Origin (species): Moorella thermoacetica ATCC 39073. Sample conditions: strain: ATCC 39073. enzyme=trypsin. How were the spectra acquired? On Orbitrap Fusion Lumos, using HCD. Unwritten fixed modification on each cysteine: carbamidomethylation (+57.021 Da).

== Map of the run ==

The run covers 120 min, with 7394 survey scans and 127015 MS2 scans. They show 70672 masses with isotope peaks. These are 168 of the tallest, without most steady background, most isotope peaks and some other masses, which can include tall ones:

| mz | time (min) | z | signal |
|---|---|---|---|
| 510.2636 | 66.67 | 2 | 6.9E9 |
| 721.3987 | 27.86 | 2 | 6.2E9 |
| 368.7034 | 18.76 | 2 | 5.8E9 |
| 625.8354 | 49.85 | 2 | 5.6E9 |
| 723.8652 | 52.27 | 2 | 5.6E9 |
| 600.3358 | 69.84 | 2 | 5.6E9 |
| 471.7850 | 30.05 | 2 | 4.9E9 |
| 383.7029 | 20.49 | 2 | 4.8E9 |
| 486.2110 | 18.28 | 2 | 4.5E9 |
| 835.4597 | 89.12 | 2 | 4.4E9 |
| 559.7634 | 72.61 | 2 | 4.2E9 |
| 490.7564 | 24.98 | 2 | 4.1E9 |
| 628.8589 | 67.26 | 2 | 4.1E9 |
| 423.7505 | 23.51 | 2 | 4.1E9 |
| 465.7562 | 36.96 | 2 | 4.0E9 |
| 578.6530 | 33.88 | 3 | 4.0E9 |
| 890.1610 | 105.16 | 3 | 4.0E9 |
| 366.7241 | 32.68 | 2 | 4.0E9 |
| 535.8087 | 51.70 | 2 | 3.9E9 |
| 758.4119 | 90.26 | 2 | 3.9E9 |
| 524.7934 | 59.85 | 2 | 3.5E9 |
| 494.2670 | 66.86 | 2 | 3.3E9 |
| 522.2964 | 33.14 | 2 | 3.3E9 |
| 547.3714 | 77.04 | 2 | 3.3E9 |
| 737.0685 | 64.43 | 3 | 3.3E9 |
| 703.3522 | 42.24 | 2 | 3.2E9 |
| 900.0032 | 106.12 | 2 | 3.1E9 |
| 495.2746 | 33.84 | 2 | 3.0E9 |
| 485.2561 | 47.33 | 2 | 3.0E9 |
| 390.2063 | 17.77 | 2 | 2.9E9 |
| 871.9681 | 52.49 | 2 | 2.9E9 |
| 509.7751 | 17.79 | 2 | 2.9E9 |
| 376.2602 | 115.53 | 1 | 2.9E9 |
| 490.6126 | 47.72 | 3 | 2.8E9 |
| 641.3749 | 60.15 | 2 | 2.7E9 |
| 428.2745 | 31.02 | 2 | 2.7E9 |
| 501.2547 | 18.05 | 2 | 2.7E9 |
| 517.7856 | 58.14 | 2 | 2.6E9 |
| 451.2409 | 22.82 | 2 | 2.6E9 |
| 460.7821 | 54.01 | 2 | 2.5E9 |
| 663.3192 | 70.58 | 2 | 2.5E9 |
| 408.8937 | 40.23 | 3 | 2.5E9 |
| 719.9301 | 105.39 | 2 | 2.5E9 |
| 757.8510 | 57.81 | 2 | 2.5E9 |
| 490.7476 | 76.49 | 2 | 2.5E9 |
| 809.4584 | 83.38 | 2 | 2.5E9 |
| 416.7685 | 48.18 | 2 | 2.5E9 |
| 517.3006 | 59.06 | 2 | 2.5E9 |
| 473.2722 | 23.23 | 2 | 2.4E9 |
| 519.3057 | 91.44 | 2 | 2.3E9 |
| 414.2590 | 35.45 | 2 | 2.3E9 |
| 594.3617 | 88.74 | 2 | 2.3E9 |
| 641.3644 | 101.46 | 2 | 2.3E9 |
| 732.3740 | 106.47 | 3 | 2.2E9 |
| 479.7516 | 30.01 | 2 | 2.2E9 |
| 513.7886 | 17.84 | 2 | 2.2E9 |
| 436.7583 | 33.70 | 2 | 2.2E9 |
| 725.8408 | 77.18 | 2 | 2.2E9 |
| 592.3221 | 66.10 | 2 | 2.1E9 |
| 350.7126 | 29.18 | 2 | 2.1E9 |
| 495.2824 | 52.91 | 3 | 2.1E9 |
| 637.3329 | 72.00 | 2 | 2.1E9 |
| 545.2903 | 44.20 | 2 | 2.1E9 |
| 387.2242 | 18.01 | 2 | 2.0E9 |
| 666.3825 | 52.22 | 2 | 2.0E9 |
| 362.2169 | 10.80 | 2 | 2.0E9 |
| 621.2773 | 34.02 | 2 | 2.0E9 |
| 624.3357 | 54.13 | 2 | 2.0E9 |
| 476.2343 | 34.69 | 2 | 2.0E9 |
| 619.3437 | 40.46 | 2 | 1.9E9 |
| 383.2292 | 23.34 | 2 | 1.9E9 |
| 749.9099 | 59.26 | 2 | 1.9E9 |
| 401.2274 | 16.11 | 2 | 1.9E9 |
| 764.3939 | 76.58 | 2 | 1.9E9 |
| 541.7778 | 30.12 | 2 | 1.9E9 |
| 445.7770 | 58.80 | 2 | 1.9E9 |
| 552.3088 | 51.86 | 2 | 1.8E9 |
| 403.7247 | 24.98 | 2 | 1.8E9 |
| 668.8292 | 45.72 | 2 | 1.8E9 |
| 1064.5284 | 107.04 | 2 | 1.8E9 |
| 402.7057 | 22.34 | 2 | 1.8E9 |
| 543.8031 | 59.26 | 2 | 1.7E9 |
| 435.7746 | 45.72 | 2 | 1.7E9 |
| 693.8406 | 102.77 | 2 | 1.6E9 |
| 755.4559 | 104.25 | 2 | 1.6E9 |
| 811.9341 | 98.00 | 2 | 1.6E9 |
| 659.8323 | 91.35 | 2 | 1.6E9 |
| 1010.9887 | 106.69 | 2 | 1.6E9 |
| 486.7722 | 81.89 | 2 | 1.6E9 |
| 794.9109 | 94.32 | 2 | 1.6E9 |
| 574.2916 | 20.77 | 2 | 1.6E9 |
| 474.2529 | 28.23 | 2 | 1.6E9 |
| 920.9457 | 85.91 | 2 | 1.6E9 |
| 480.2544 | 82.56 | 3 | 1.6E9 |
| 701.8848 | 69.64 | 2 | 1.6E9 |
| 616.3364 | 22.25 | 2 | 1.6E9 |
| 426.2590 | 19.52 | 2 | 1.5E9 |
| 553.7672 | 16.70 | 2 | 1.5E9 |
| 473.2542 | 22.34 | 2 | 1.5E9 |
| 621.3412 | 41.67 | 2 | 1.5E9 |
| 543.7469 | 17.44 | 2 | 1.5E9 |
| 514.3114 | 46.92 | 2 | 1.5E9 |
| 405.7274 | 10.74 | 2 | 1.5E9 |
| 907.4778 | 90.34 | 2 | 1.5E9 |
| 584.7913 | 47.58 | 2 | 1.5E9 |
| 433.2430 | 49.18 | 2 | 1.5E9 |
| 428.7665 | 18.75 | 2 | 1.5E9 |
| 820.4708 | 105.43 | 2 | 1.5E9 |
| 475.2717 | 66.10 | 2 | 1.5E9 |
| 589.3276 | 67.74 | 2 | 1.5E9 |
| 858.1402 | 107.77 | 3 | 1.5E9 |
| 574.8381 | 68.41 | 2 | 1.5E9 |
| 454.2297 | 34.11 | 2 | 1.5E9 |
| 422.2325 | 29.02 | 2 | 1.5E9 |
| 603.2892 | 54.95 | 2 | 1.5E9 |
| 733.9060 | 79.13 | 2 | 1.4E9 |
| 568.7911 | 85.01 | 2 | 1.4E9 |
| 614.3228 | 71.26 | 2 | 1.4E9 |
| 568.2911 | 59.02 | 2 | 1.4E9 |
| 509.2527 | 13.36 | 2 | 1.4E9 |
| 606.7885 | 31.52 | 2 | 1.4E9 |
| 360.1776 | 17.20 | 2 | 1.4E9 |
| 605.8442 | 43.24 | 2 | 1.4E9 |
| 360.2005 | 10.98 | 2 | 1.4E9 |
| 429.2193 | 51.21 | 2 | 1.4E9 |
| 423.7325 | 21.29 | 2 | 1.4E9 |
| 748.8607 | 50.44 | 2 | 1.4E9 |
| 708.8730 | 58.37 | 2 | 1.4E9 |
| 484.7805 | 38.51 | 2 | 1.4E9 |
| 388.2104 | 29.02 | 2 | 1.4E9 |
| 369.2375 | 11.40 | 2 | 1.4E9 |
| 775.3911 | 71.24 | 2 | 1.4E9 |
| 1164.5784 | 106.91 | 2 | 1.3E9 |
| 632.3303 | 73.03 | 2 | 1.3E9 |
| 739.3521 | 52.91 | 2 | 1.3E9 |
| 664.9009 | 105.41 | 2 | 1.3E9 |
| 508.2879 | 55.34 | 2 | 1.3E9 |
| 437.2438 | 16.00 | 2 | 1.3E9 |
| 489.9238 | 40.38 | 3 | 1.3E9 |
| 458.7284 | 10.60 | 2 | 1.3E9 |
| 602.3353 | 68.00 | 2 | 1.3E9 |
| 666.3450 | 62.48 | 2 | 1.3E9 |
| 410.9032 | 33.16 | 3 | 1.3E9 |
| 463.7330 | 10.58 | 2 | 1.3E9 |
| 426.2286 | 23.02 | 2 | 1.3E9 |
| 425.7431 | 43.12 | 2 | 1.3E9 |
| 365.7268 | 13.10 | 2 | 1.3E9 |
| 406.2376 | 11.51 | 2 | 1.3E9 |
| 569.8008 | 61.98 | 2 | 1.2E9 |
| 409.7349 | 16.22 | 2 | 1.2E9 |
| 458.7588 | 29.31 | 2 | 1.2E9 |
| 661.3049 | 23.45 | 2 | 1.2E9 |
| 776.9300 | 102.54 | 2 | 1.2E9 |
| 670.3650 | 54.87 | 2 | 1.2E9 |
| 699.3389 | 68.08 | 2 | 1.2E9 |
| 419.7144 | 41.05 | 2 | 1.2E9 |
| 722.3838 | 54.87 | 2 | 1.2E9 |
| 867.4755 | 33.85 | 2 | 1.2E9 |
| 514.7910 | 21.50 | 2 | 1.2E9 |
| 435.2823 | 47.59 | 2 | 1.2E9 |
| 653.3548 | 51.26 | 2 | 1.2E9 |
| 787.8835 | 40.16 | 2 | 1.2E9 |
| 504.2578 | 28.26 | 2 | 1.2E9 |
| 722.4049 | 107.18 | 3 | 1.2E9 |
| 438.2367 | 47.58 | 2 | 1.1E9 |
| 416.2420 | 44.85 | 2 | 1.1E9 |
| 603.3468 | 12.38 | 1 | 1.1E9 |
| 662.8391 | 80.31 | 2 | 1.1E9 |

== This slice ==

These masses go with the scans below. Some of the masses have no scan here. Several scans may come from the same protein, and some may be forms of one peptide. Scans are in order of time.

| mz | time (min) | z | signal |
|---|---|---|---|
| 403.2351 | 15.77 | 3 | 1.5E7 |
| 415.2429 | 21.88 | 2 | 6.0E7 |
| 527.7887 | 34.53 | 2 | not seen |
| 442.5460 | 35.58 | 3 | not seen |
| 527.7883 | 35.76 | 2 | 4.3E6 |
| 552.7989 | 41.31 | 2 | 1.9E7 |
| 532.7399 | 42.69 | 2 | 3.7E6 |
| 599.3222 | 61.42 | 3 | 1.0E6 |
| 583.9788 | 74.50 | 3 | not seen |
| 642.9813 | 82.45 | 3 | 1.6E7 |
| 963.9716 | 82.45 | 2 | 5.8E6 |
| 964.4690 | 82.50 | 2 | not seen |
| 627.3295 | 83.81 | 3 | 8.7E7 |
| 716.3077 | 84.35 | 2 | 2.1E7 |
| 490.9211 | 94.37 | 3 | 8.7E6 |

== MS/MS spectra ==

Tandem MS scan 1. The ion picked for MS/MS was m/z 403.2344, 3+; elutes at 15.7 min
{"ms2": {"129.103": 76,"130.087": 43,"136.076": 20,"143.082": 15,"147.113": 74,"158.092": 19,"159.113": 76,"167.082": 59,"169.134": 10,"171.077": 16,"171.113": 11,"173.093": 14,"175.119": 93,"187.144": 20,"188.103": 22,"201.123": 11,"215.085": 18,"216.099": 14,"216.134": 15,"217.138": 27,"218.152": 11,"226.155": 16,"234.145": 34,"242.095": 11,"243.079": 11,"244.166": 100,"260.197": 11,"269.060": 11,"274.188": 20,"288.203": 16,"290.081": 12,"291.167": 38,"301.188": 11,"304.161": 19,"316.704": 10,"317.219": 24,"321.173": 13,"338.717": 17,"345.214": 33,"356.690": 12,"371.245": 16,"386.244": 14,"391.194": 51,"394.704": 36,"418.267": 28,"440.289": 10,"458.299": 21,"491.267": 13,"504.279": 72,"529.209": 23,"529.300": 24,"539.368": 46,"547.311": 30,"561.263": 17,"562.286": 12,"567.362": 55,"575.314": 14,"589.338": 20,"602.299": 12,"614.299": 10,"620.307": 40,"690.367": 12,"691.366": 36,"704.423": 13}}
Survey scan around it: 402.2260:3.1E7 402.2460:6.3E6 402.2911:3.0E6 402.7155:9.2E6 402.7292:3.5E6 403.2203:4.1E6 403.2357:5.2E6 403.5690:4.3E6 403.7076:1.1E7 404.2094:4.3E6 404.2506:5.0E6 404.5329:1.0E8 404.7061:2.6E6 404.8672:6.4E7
Ion assignments: 175.12 y1 +R; 304.16 y2 +E; 391.19 y3 +S; 504.28 y4 +L; 321.17 y5++ +H; 371.25 b3 +TLR; 567.36 b5 +PV; 704.42 b6 +H; 158.09 y1-NH3; 187.14 a2; 539.37 a5
Leading candidate: TLRPVHLSER (firm)
From: Trimethylamine-N-oxide reductase (Cytochrome c) (Moth_1389, Q2RIN7)

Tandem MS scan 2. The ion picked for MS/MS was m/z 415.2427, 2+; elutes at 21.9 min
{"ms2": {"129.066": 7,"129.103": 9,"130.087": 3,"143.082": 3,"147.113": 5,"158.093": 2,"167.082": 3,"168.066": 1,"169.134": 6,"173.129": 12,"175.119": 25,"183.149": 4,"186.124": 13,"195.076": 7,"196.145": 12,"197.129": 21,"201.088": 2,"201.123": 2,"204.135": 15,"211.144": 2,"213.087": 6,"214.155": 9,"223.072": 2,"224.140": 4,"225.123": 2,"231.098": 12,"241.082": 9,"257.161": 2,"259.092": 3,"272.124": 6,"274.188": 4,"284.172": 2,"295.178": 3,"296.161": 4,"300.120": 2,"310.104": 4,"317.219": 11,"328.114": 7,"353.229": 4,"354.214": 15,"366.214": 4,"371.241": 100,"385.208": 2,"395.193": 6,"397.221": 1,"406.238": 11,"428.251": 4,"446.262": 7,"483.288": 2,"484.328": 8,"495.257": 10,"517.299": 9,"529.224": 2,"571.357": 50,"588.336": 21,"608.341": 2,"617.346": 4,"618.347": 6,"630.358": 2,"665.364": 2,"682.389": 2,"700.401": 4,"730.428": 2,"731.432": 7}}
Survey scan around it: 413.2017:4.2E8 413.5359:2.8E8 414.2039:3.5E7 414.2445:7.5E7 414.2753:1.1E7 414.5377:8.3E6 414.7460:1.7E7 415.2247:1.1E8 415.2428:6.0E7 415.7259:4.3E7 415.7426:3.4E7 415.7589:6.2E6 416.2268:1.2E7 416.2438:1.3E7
Ion assignments: 147.11 y1 +K; 204.14 y2 +G; 317.22 y3 +L; 446.26 y4 +E; 517.30 y5 +A; 588.34 y6 +A; 129.10 y1-H2O; 130.09 y1-NH3; 186.12 y2-H2O; 428.25 y4-H2O; 224.14 b2-H2O; 225.12 b2-NH3; 295.18 b3-H2O; 296.16 b3-NH3; 366.21 b4-H2O; 495.26 b5-H2O; 608.34 b6-H2O; 665.36 b7-H2O; 214.16 a2; 406.24 precursor-H2O++; 272.12 int AAE; 385.21 int IAAE
Leading candidate: QIAAELGK (good)
Further peaks fit a co-eluting peptide: EESLPVR (2+), giving 175.12 y1; 259.09 b2; 274.19 y2; 371.24 y3; 484.33 y4; 571.36 y5; 700.40 y6

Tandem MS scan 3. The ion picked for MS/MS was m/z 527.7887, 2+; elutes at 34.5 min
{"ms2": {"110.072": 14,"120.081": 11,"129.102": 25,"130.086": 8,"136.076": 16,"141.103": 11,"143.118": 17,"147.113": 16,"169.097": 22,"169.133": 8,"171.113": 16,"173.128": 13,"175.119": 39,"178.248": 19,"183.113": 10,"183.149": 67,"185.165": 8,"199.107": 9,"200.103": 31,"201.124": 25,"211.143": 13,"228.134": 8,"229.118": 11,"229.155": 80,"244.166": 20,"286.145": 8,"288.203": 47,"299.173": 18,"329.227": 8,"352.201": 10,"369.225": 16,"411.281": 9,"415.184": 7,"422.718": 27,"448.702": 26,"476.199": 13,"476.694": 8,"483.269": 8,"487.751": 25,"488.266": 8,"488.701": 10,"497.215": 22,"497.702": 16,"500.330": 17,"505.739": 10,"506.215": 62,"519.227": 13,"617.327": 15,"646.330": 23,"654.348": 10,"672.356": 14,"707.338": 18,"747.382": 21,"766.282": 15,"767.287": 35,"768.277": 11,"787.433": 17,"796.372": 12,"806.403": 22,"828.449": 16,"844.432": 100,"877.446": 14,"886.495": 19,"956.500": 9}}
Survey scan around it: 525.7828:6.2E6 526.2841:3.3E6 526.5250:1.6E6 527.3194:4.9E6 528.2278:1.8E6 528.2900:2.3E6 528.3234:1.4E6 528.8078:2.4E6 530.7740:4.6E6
Ion assignments: 175.12 y1 +R; 369.23 y3 +PP; 483.27 y4 +N; 646.33 y5 +Y; 747.38 y6 +T; 844.43 y7 +P; 422.72 y7++; 211.14 b2 +PI; 352.20 y3-NH3; 183.15 a2; 136.08 Imm-Y
Leading candidate: PIPTYNPPR (firm)
From: Trimethylamine-N-oxide reductase (Cytochrome c) (Moth_1389, Q2RIN7)

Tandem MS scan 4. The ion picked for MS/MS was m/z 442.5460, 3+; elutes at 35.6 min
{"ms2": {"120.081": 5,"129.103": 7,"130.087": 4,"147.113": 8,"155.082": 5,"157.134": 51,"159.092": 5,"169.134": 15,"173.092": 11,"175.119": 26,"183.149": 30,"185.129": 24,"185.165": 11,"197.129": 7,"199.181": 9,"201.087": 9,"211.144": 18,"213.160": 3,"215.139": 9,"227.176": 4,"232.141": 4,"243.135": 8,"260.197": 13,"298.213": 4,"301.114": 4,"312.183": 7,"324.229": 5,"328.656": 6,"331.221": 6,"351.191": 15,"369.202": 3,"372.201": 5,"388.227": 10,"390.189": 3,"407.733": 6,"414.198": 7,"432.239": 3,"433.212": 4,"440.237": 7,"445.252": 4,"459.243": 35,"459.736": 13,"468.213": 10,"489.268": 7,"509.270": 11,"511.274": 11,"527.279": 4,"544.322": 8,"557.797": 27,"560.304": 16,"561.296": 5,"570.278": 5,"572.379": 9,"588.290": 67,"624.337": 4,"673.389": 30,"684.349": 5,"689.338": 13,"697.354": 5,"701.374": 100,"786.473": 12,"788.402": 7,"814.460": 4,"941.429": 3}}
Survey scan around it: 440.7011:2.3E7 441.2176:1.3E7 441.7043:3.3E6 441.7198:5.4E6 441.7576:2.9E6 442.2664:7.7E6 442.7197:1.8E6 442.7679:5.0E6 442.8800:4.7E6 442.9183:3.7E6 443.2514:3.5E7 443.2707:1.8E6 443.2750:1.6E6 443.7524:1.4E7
Ion assignments: -
Leading candidate: not identified

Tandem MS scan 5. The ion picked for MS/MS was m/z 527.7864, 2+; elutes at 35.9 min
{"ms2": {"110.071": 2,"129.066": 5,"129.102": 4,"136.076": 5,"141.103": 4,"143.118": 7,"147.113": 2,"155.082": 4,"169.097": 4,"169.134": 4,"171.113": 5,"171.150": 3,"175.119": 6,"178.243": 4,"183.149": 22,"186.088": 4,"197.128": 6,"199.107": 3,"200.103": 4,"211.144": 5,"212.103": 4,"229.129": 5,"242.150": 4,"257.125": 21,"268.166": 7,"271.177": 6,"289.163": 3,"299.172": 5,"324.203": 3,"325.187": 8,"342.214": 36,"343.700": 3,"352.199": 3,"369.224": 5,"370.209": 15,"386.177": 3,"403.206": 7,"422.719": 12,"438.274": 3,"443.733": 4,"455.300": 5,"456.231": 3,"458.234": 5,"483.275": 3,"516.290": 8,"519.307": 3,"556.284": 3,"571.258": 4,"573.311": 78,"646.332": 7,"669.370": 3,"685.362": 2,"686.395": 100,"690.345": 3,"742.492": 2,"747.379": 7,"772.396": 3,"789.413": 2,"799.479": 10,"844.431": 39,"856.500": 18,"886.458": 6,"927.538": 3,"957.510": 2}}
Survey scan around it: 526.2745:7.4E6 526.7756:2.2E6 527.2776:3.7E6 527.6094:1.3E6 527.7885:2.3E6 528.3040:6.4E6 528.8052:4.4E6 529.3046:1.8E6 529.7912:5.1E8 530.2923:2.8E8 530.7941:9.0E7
Same precursor as scan 3. The peaks in common include scan 3's b2, y1, y3, y5, y6, y7 and y7++.
Ion assignments: 175.12 y1 +R; 369.22 y3 +PP; 646.33 y5 +YN; 747.38 y6 +T; 844.43 y7 +P; 422.72 y7++; 957.51 y8 +I; 211.14 b2 +PI; 352.20 y3-NH3; 183.15 a2; 136.08 Imm-Y
Leading candidate: PIPTYNPPR (firm)
From: Trimethylamine-N-oxide reductase (Cytochrome c) (Moth_1389, Q2RIN7)

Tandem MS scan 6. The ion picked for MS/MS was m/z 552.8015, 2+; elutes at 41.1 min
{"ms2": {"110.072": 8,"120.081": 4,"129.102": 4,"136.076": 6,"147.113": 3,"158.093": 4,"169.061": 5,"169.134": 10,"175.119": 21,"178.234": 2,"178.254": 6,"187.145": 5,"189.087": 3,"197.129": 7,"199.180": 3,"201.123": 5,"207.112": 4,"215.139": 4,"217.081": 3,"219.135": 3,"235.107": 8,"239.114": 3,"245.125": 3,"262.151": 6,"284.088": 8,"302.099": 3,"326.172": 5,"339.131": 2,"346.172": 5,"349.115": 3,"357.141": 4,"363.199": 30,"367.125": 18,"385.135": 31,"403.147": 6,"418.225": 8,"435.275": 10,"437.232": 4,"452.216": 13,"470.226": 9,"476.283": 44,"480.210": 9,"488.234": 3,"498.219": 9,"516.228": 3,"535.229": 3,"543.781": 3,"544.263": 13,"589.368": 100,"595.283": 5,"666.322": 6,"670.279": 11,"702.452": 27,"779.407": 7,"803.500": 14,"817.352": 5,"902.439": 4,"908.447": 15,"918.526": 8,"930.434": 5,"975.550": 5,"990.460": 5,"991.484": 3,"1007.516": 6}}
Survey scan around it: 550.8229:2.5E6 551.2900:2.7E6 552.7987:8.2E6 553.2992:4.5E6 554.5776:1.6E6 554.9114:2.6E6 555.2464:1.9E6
Ion assignments: 175.12 y1 +R; 262.15 y2 +S; 363.20 y3 +T; 476.28 y4 +I; 589.37 y5 +L; 702.45 y6 +I; 803.50 y7 +T; 918.53 y8 +D; 975.55 y9 +G; 302.10 b3 +EGD; 403.15 b4 +T; 516.23 b5 +I; 158.09 y1-NH3; 245.13 y2-NH3; 346.17 y3-NH3; 169.06 b2-H2O; 284.09 b3-H2O; 385.14 b4-H2O; 498.22 b5-H2O; 488.23 a5; 187.15 int TI-CO; 189.09 int TS; 197.13 int TI-H2O; 215.14 int TI; 217.08 int DT
Leading candidate: EGDTILITSR (firm)
From: Trimethylamine-N-oxide reductase (Cytochrome c) (Moth_1389, Q2RIN7)

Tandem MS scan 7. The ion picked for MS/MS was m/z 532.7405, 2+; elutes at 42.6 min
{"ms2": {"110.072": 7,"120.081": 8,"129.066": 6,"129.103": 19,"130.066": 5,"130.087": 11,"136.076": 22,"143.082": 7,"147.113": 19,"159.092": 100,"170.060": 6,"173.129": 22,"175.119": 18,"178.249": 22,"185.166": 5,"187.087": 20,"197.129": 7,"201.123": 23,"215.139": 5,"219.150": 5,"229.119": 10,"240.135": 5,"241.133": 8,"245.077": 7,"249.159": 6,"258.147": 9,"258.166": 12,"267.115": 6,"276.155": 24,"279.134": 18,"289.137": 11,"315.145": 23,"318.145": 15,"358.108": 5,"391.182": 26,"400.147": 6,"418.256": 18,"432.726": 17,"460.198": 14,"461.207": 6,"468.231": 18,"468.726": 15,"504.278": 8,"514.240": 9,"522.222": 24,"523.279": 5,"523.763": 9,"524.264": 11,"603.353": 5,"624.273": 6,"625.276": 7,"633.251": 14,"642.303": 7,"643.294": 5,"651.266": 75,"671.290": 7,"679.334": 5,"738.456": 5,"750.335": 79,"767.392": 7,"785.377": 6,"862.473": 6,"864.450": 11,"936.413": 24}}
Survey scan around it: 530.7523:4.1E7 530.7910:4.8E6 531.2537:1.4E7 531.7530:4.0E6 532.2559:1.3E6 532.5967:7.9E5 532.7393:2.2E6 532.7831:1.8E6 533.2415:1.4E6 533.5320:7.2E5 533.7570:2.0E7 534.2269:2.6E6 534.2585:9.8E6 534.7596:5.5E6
Ion assignments: 147.11 y1 +K; 276.16 y2 +E; 391.18 y3 +D; 522.22 y4 +M; 651.27 y5 +E; 750.34 y6 +V; 936.41 y7 +W; 129.07 b2 +GA; 315.15 b3 +W; 129.10 y1-H2O; 130.09 y1-NH3; 258.15 y2-H2O; 633.25 y5-H2O; 460.20 y7-NH3++; 201.12 int VE-CO; 229.12 int VE; 245.08 int DE; 159.09 Imm-W
Leading candidate: GAWVEMDEK (firm)
From: Trimethylamine-N-oxide reductase (Cytochrome c) (Moth_1389, Q2RIN7)

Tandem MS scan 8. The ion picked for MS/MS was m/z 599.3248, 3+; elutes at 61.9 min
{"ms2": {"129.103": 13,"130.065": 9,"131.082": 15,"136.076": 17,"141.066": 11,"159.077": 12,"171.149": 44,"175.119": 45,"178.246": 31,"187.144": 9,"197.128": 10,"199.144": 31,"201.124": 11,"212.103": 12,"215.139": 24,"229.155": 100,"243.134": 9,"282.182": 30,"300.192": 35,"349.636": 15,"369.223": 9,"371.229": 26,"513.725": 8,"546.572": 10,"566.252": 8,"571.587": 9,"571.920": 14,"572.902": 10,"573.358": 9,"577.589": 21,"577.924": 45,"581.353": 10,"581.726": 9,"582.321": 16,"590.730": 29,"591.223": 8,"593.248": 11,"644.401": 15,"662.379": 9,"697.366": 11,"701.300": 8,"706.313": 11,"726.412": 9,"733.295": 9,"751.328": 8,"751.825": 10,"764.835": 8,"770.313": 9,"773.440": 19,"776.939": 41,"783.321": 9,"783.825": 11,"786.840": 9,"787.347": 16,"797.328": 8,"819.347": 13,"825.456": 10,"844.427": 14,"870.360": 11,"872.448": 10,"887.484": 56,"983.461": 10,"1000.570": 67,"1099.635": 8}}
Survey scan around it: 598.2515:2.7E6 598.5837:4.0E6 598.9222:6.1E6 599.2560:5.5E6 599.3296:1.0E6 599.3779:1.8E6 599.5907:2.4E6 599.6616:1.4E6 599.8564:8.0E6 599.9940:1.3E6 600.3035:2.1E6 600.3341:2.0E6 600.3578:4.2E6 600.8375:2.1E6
Compared with scan 3, this peptide measures about 741.39 Da heavier. Shared peaks include that scan's y1, y3 and y7.
Ion assignments: 175.12 y1 +R; 369.22 y3 +PP; 844.43 y7; 662.38 y11++; 726.41 y12++ +Q; 776.94 y13++ +T; 136.08 Imm-Y
Leading candidate: GWTQIRPIPTYNPPR (good)
From: Trimethylamine-N-oxide reductase (Cytochrome c) (Moth_1389, Q2RIN7)
Further peaks fit a co-eluting peptide: VVINEAIELAK (2+), giving 199.14 b2; 573.36 y5; 644.40 y6; 773.44 y7; 887.48 y8; 1000.57 y9; 1099.64 y10

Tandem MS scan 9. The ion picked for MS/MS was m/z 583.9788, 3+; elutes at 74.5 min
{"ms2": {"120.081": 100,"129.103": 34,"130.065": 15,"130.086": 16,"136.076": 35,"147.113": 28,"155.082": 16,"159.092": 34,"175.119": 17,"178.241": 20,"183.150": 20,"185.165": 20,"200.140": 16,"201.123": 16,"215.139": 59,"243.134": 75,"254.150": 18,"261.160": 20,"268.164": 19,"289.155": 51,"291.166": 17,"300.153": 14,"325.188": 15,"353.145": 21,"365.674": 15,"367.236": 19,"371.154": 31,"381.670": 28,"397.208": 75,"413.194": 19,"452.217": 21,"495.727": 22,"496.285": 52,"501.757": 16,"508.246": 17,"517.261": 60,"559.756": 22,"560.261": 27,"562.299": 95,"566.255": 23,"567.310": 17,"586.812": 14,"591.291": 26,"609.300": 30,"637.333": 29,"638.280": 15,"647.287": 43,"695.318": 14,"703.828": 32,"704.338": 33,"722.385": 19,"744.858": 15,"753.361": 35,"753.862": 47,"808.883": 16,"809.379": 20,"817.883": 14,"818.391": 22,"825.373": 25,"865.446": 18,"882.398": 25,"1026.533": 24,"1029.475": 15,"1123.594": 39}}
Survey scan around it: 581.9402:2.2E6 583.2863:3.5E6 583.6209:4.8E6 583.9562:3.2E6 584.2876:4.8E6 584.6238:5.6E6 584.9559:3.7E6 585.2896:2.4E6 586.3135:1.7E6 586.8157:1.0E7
Ion assignments: 175.12 y1 +R; 1026.53 y8; 1123.59 y9 +P; 562.30 y9++; 722.39 y13-H2O++; 159.09 Imm-W
Leading candidate: WTGAPLPPDDKWPLR at M+1 (tentative)
From: Trimethylamine-N-oxide reductase (Cytochrome c) (Moth_1389, Q2RIN7), if the peptide is right

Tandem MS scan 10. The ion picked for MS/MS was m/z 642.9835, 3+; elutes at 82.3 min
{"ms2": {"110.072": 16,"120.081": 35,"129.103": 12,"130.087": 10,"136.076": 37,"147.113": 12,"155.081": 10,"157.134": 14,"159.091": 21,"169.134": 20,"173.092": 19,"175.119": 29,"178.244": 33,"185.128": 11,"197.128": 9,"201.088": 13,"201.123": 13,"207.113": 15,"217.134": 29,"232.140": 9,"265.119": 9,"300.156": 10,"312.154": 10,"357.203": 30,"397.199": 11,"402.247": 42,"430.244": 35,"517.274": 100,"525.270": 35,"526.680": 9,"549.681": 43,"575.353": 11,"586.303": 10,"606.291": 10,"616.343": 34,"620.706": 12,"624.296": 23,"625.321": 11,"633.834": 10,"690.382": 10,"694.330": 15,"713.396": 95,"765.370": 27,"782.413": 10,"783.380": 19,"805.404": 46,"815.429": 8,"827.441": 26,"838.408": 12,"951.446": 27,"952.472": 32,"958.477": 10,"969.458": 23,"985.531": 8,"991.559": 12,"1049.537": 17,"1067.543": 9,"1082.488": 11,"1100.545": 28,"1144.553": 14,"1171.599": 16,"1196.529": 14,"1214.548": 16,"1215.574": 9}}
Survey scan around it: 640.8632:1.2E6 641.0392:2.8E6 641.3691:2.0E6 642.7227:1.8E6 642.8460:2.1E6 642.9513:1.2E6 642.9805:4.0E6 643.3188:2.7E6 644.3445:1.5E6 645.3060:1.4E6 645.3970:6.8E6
Ion assignments: 175.12 y1 +R; 232.14 y2 +G; 402.25 y4 +AV; 517.27 y5 +D; 616.34 y6 +V; 713.40 y7 +P; 357.20 y7++; 827.44 y8 +N; 958.48 y9 +M; 1144.55 y10 +W; 201.09 b2 +EA; 783.38 b7; 969.46 b8 +W; 1214.55 b10 +MN; 694.33 b6-H2O; 765.37 b7-H2O; 951.45 b8-H2O; 1082.49 b9-H2O; 1196.53 b10-H2O; 173.09 a2; 169.13 int PV-CO; 197.13 int PV; 312.15 int PVD; 110.07 Imm-H; 120.08 Imm-F; 159.09 Imm-W
Leading candidate: EAFLNHAWMNPVDAVGR (firm)
From: Trimethylamine-N-oxide reductase (Cytochrome c) (Moth_1389, Q2RIN7)

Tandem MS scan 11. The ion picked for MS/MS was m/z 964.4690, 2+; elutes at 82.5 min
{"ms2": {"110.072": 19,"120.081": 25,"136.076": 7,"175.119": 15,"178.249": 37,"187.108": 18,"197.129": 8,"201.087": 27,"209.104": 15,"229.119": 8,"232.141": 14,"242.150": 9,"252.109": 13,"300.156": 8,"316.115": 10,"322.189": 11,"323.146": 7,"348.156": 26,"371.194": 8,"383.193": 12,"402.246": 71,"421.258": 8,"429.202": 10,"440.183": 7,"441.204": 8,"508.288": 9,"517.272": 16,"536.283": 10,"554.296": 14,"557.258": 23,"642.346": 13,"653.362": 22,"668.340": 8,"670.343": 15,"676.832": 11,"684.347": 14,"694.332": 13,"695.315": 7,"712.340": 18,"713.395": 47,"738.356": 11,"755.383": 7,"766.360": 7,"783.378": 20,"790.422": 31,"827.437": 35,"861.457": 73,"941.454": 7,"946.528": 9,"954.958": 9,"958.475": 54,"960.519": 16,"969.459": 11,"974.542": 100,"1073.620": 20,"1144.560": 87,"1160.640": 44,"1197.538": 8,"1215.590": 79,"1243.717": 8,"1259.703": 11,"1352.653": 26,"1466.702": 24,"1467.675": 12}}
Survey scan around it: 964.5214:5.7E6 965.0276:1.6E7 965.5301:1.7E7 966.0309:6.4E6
Ion assignments: 175.12 y1 +R; 232.14 y2 +G; 402.25 y4 +AV; 517.27 y5 +D; 713.40 y7 +PV; 827.44 y8 +N; 958.48 y9 +M; 1144.56 y10 +W; 1215.59 y11 +A; 1352.65 y12 +H; 676.83 y12++; 1466.70 y13 +N; 201.09 b2 +EA; 348.16 b3 +F; 712.34 b6 +LNH; 783.38 b7 +A; 969.46 b8 +W; 941.45 y9-NH3; 694.33 b6-H2O; 695.32 b6-NH3; 766.36 b7-NH3; 684.35 a6; 755.38 a7; 954.96 precursor-H2O++; 197.13 int PV; 209.10 int HA; 252.11 int NH; 323.15 int NHA; 383.19 int PVDA; 110.07 Imm-H; 120.08 Imm-F
Leading candidate: EAFLNHAWMNPVDAVGR at M+1 (firm)
From: Trimethylamine-N-oxide reductase (Cytochrome c) (Moth_1389, Q2RIN7)

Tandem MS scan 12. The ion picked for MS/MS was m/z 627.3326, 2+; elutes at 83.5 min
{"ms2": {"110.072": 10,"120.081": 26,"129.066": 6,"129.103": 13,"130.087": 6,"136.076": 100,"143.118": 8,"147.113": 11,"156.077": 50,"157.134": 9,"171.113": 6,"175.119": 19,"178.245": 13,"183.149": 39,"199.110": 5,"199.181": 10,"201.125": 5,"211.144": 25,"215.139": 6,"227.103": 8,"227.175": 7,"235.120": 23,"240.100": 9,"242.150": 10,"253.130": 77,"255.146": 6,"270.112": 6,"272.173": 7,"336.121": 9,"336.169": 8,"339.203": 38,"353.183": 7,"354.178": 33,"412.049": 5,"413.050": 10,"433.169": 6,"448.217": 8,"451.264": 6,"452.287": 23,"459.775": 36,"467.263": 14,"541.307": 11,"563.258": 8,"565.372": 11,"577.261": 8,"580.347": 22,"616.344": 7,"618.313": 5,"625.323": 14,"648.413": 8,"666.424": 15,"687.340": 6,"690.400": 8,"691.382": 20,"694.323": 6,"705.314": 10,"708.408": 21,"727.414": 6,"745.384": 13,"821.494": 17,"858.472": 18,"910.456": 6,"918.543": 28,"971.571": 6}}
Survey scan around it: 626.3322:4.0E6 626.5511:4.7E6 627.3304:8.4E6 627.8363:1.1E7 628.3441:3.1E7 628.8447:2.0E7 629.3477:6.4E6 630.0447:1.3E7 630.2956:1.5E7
Ion assignments: 156.08 y1 +H; 253.13 y2 +P; 354.18 y3 +T; 467.26 y4 +I; 580.35 y5 +L; 708.41 y6 +Q; 821.49 y7 +L; 918.54 y8 +P; 459.78 y8++; 541.31 y9++ +Y; 336.12 b3 +GDY; 433.17 b4 +P; 235.12 y2-H2O; 336.17 y3-H2O; 690.40 y6-H2O; 691.38 y6-NH3; 451.26 y8-NH3++; 171.11 int TP-CO; 183.15 int PL-CO; 199.11 int TP; 199.18 int LI-CO; 211.14 int PL; 215.14 int IT; 227.18 int LI; 242.15 int LQ; 339.20 int PLQ; 452.29 int PLQL; 565.37 int PLQLI; 666.42 int PLQLIT; 110.07 Imm-H; 136.08 Imm-Y
Leading candidate: GDYPLQLITPH (firm)
From: Trimethylamine-N-oxide reductase (Cytochrome c) (Moth_1389, Q2RIN7)

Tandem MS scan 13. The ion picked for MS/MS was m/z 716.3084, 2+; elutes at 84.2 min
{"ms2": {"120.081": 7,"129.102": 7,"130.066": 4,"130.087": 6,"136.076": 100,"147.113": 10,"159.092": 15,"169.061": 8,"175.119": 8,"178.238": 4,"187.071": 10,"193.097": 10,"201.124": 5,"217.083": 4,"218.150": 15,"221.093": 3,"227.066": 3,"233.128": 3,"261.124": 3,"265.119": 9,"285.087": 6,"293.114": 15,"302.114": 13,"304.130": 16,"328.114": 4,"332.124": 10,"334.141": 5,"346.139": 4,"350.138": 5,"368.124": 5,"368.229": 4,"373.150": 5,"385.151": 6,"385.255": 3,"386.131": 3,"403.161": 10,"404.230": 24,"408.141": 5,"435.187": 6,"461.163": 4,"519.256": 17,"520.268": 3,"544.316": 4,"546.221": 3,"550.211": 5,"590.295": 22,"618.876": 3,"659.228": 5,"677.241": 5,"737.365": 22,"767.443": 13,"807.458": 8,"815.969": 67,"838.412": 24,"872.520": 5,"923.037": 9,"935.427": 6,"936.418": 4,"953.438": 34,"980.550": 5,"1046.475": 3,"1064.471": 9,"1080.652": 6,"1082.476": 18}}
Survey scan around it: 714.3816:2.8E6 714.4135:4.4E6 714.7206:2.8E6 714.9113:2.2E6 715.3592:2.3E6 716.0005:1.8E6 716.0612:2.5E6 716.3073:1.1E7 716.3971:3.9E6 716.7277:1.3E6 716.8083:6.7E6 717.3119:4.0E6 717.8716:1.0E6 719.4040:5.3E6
Ion assignments: 147.11 y1 +K; 218.15 y2 +A; 404.23 y3 +W; 519.26 y4 +D; 590.30 y5 +A; 737.37 y6 +F; 838.41 y7 +T; 953.44 y8 +D; 1082.48 y9 +E; 187.07 b2 +EG; 350.14 b3 +Y; 129.10 y1-H2O; 130.09 y1-NH3; 201.12 y2-NH3; 935.43 y8-H2O; 936.42 y8-NH3; 1064.47 y9-H2O; 169.06 b2-H2O; 332.12 b3-H2O; 461.16 b4-H2O; 677.24 b6-H2O; 193.10 int GY-CO; 217.08 int DT; 221.09 int GY; 265.12 int YE-CO; 293.11 int YE; 302.11 int DW; 334.14 int FAD; 373.15 int ADW; 408.14 int YED; 435.19 int DTFA; 120.08 Imm-F; 136.08 Imm-Y; 159.09 Imm-W
Leading candidate: EGYEDTFADWAK (firm)
From: Trimethylamine-N-oxide reductase (Cytochrome c) (Moth_1389, Q2RIN7)

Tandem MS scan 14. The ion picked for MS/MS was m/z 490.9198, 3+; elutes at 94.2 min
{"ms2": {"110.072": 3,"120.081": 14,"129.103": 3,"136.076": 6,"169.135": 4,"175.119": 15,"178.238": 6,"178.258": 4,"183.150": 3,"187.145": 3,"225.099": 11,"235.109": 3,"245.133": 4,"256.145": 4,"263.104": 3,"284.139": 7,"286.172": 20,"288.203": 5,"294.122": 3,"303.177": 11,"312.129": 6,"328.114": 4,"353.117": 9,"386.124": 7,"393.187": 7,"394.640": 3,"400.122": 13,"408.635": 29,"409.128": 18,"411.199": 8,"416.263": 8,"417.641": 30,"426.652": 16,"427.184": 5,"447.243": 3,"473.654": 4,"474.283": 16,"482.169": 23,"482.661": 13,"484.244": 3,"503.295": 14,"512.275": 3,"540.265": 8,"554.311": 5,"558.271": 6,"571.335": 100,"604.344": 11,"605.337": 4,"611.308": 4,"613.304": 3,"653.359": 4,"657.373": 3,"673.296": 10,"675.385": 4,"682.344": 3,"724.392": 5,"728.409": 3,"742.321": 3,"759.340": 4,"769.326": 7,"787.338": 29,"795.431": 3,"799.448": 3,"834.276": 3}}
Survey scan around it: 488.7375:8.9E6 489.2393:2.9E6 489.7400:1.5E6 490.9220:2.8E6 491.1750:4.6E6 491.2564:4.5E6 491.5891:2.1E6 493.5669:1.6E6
Ion assignments: 175.12 y1 +R; 288.20 y2 +L; 474.28 y3 +W; 571.34 y4 +P; 286.17 y4++; 225.10 b2 +SH; 312.13 b3 +S; 411.20 b4 +V; 558.27 b5 +F; 673.30 b6 +D; 787.34 b7 +N; 554.31 y4-NH3; 294.12 b3-H2O; 393.19 b4-H2O; 769.33 b7-H2O; 284.14 a3; 759.34 a7; 235.11 int FD-CO; 263.10 int FD; 110.07 Imm-H; 120.08 Imm-F
Leading candidate: SHSVFDNIPWLR (firm)
From: Trimethylamine-N-oxide reductase (Cytochrome c) (Moth_1389, Q2RIN7)

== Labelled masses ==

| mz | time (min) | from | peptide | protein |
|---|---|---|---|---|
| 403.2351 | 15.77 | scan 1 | TLRPVHLSER | Trimethylamine-N-oxide reductase (Cytochrome c) (Q2RIN7) |
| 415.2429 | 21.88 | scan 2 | QIAAELGK | - |
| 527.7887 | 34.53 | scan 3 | PIPTYNPPR | Trimethylamine-N-oxide reductase (Cytochrome c) (Q2RIN7) |
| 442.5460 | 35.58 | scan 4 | not assigned | - |
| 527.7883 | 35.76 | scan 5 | PIPTYNPPR | Trimethylamine-N-oxide reductase (Cytochrome c) (Q2RIN7) |
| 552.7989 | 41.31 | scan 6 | EGDTILITSR | Trimethylamine-N-oxide reductase (Cytochrome c) (Q2RIN7) |
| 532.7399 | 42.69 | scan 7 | GAWVEMDEK | Trimethylamine-N-oxide reductase (Cytochrome c) (Q2RIN7) |
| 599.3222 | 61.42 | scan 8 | GWTQIRPIPTYNPPR | Trimethylamine-N-oxide reductase (Cytochrome c) (Q2RIN7) |
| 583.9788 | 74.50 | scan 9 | WTGAPLPPDDKWPLR at M+1 (only a guess) | Trimethylamine-N-oxide reductase (Cytochrome c) (Q2RIN7), if the peptide is right |
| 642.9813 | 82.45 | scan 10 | EAFLNHAWMNPVDAVGR | Trimethylamine-N-oxide reductase (Cytochrome c) (Q2RIN7) |
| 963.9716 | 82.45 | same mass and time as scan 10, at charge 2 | EAFLNHAWMNPVDAVGR | Trimethylamine-N-oxide reductase (Cytochrome c) (Q2RIN7) |
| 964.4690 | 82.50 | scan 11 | EAFLNHAWMNPVDAVGR at M+1 | Trimethylamine-N-oxide reductase (Cytochrome c) (Q2RIN7) |
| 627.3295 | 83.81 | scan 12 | GDYPLQLITPH | Trimethylamine-N-oxide reductase (Cytochrome c) (Q2RIN7) |
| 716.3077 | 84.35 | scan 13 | EGYEDTFADWAK | Trimethylamine-N-oxide reductase (Cytochrome c) (Q2RIN7) |
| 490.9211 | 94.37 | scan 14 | SHSVFDNIPWLR | Trimethylamine-N-oxide reductase (Cytochrome c) (Q2RIN7) |

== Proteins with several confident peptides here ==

- Scans 1, 3, 5, 6, 7, 8, 10, 11, 12, 13 and 14: 9 peptides of Trimethylamine-N-oxide reductase (Cytochrome c) (Moth_1389, Q2RIN7). These scans cover residues 687-713, 717-727, 732-760, 764-773, 777-786 and 797-805 of its 857 residues. Scan 9 may belong here too.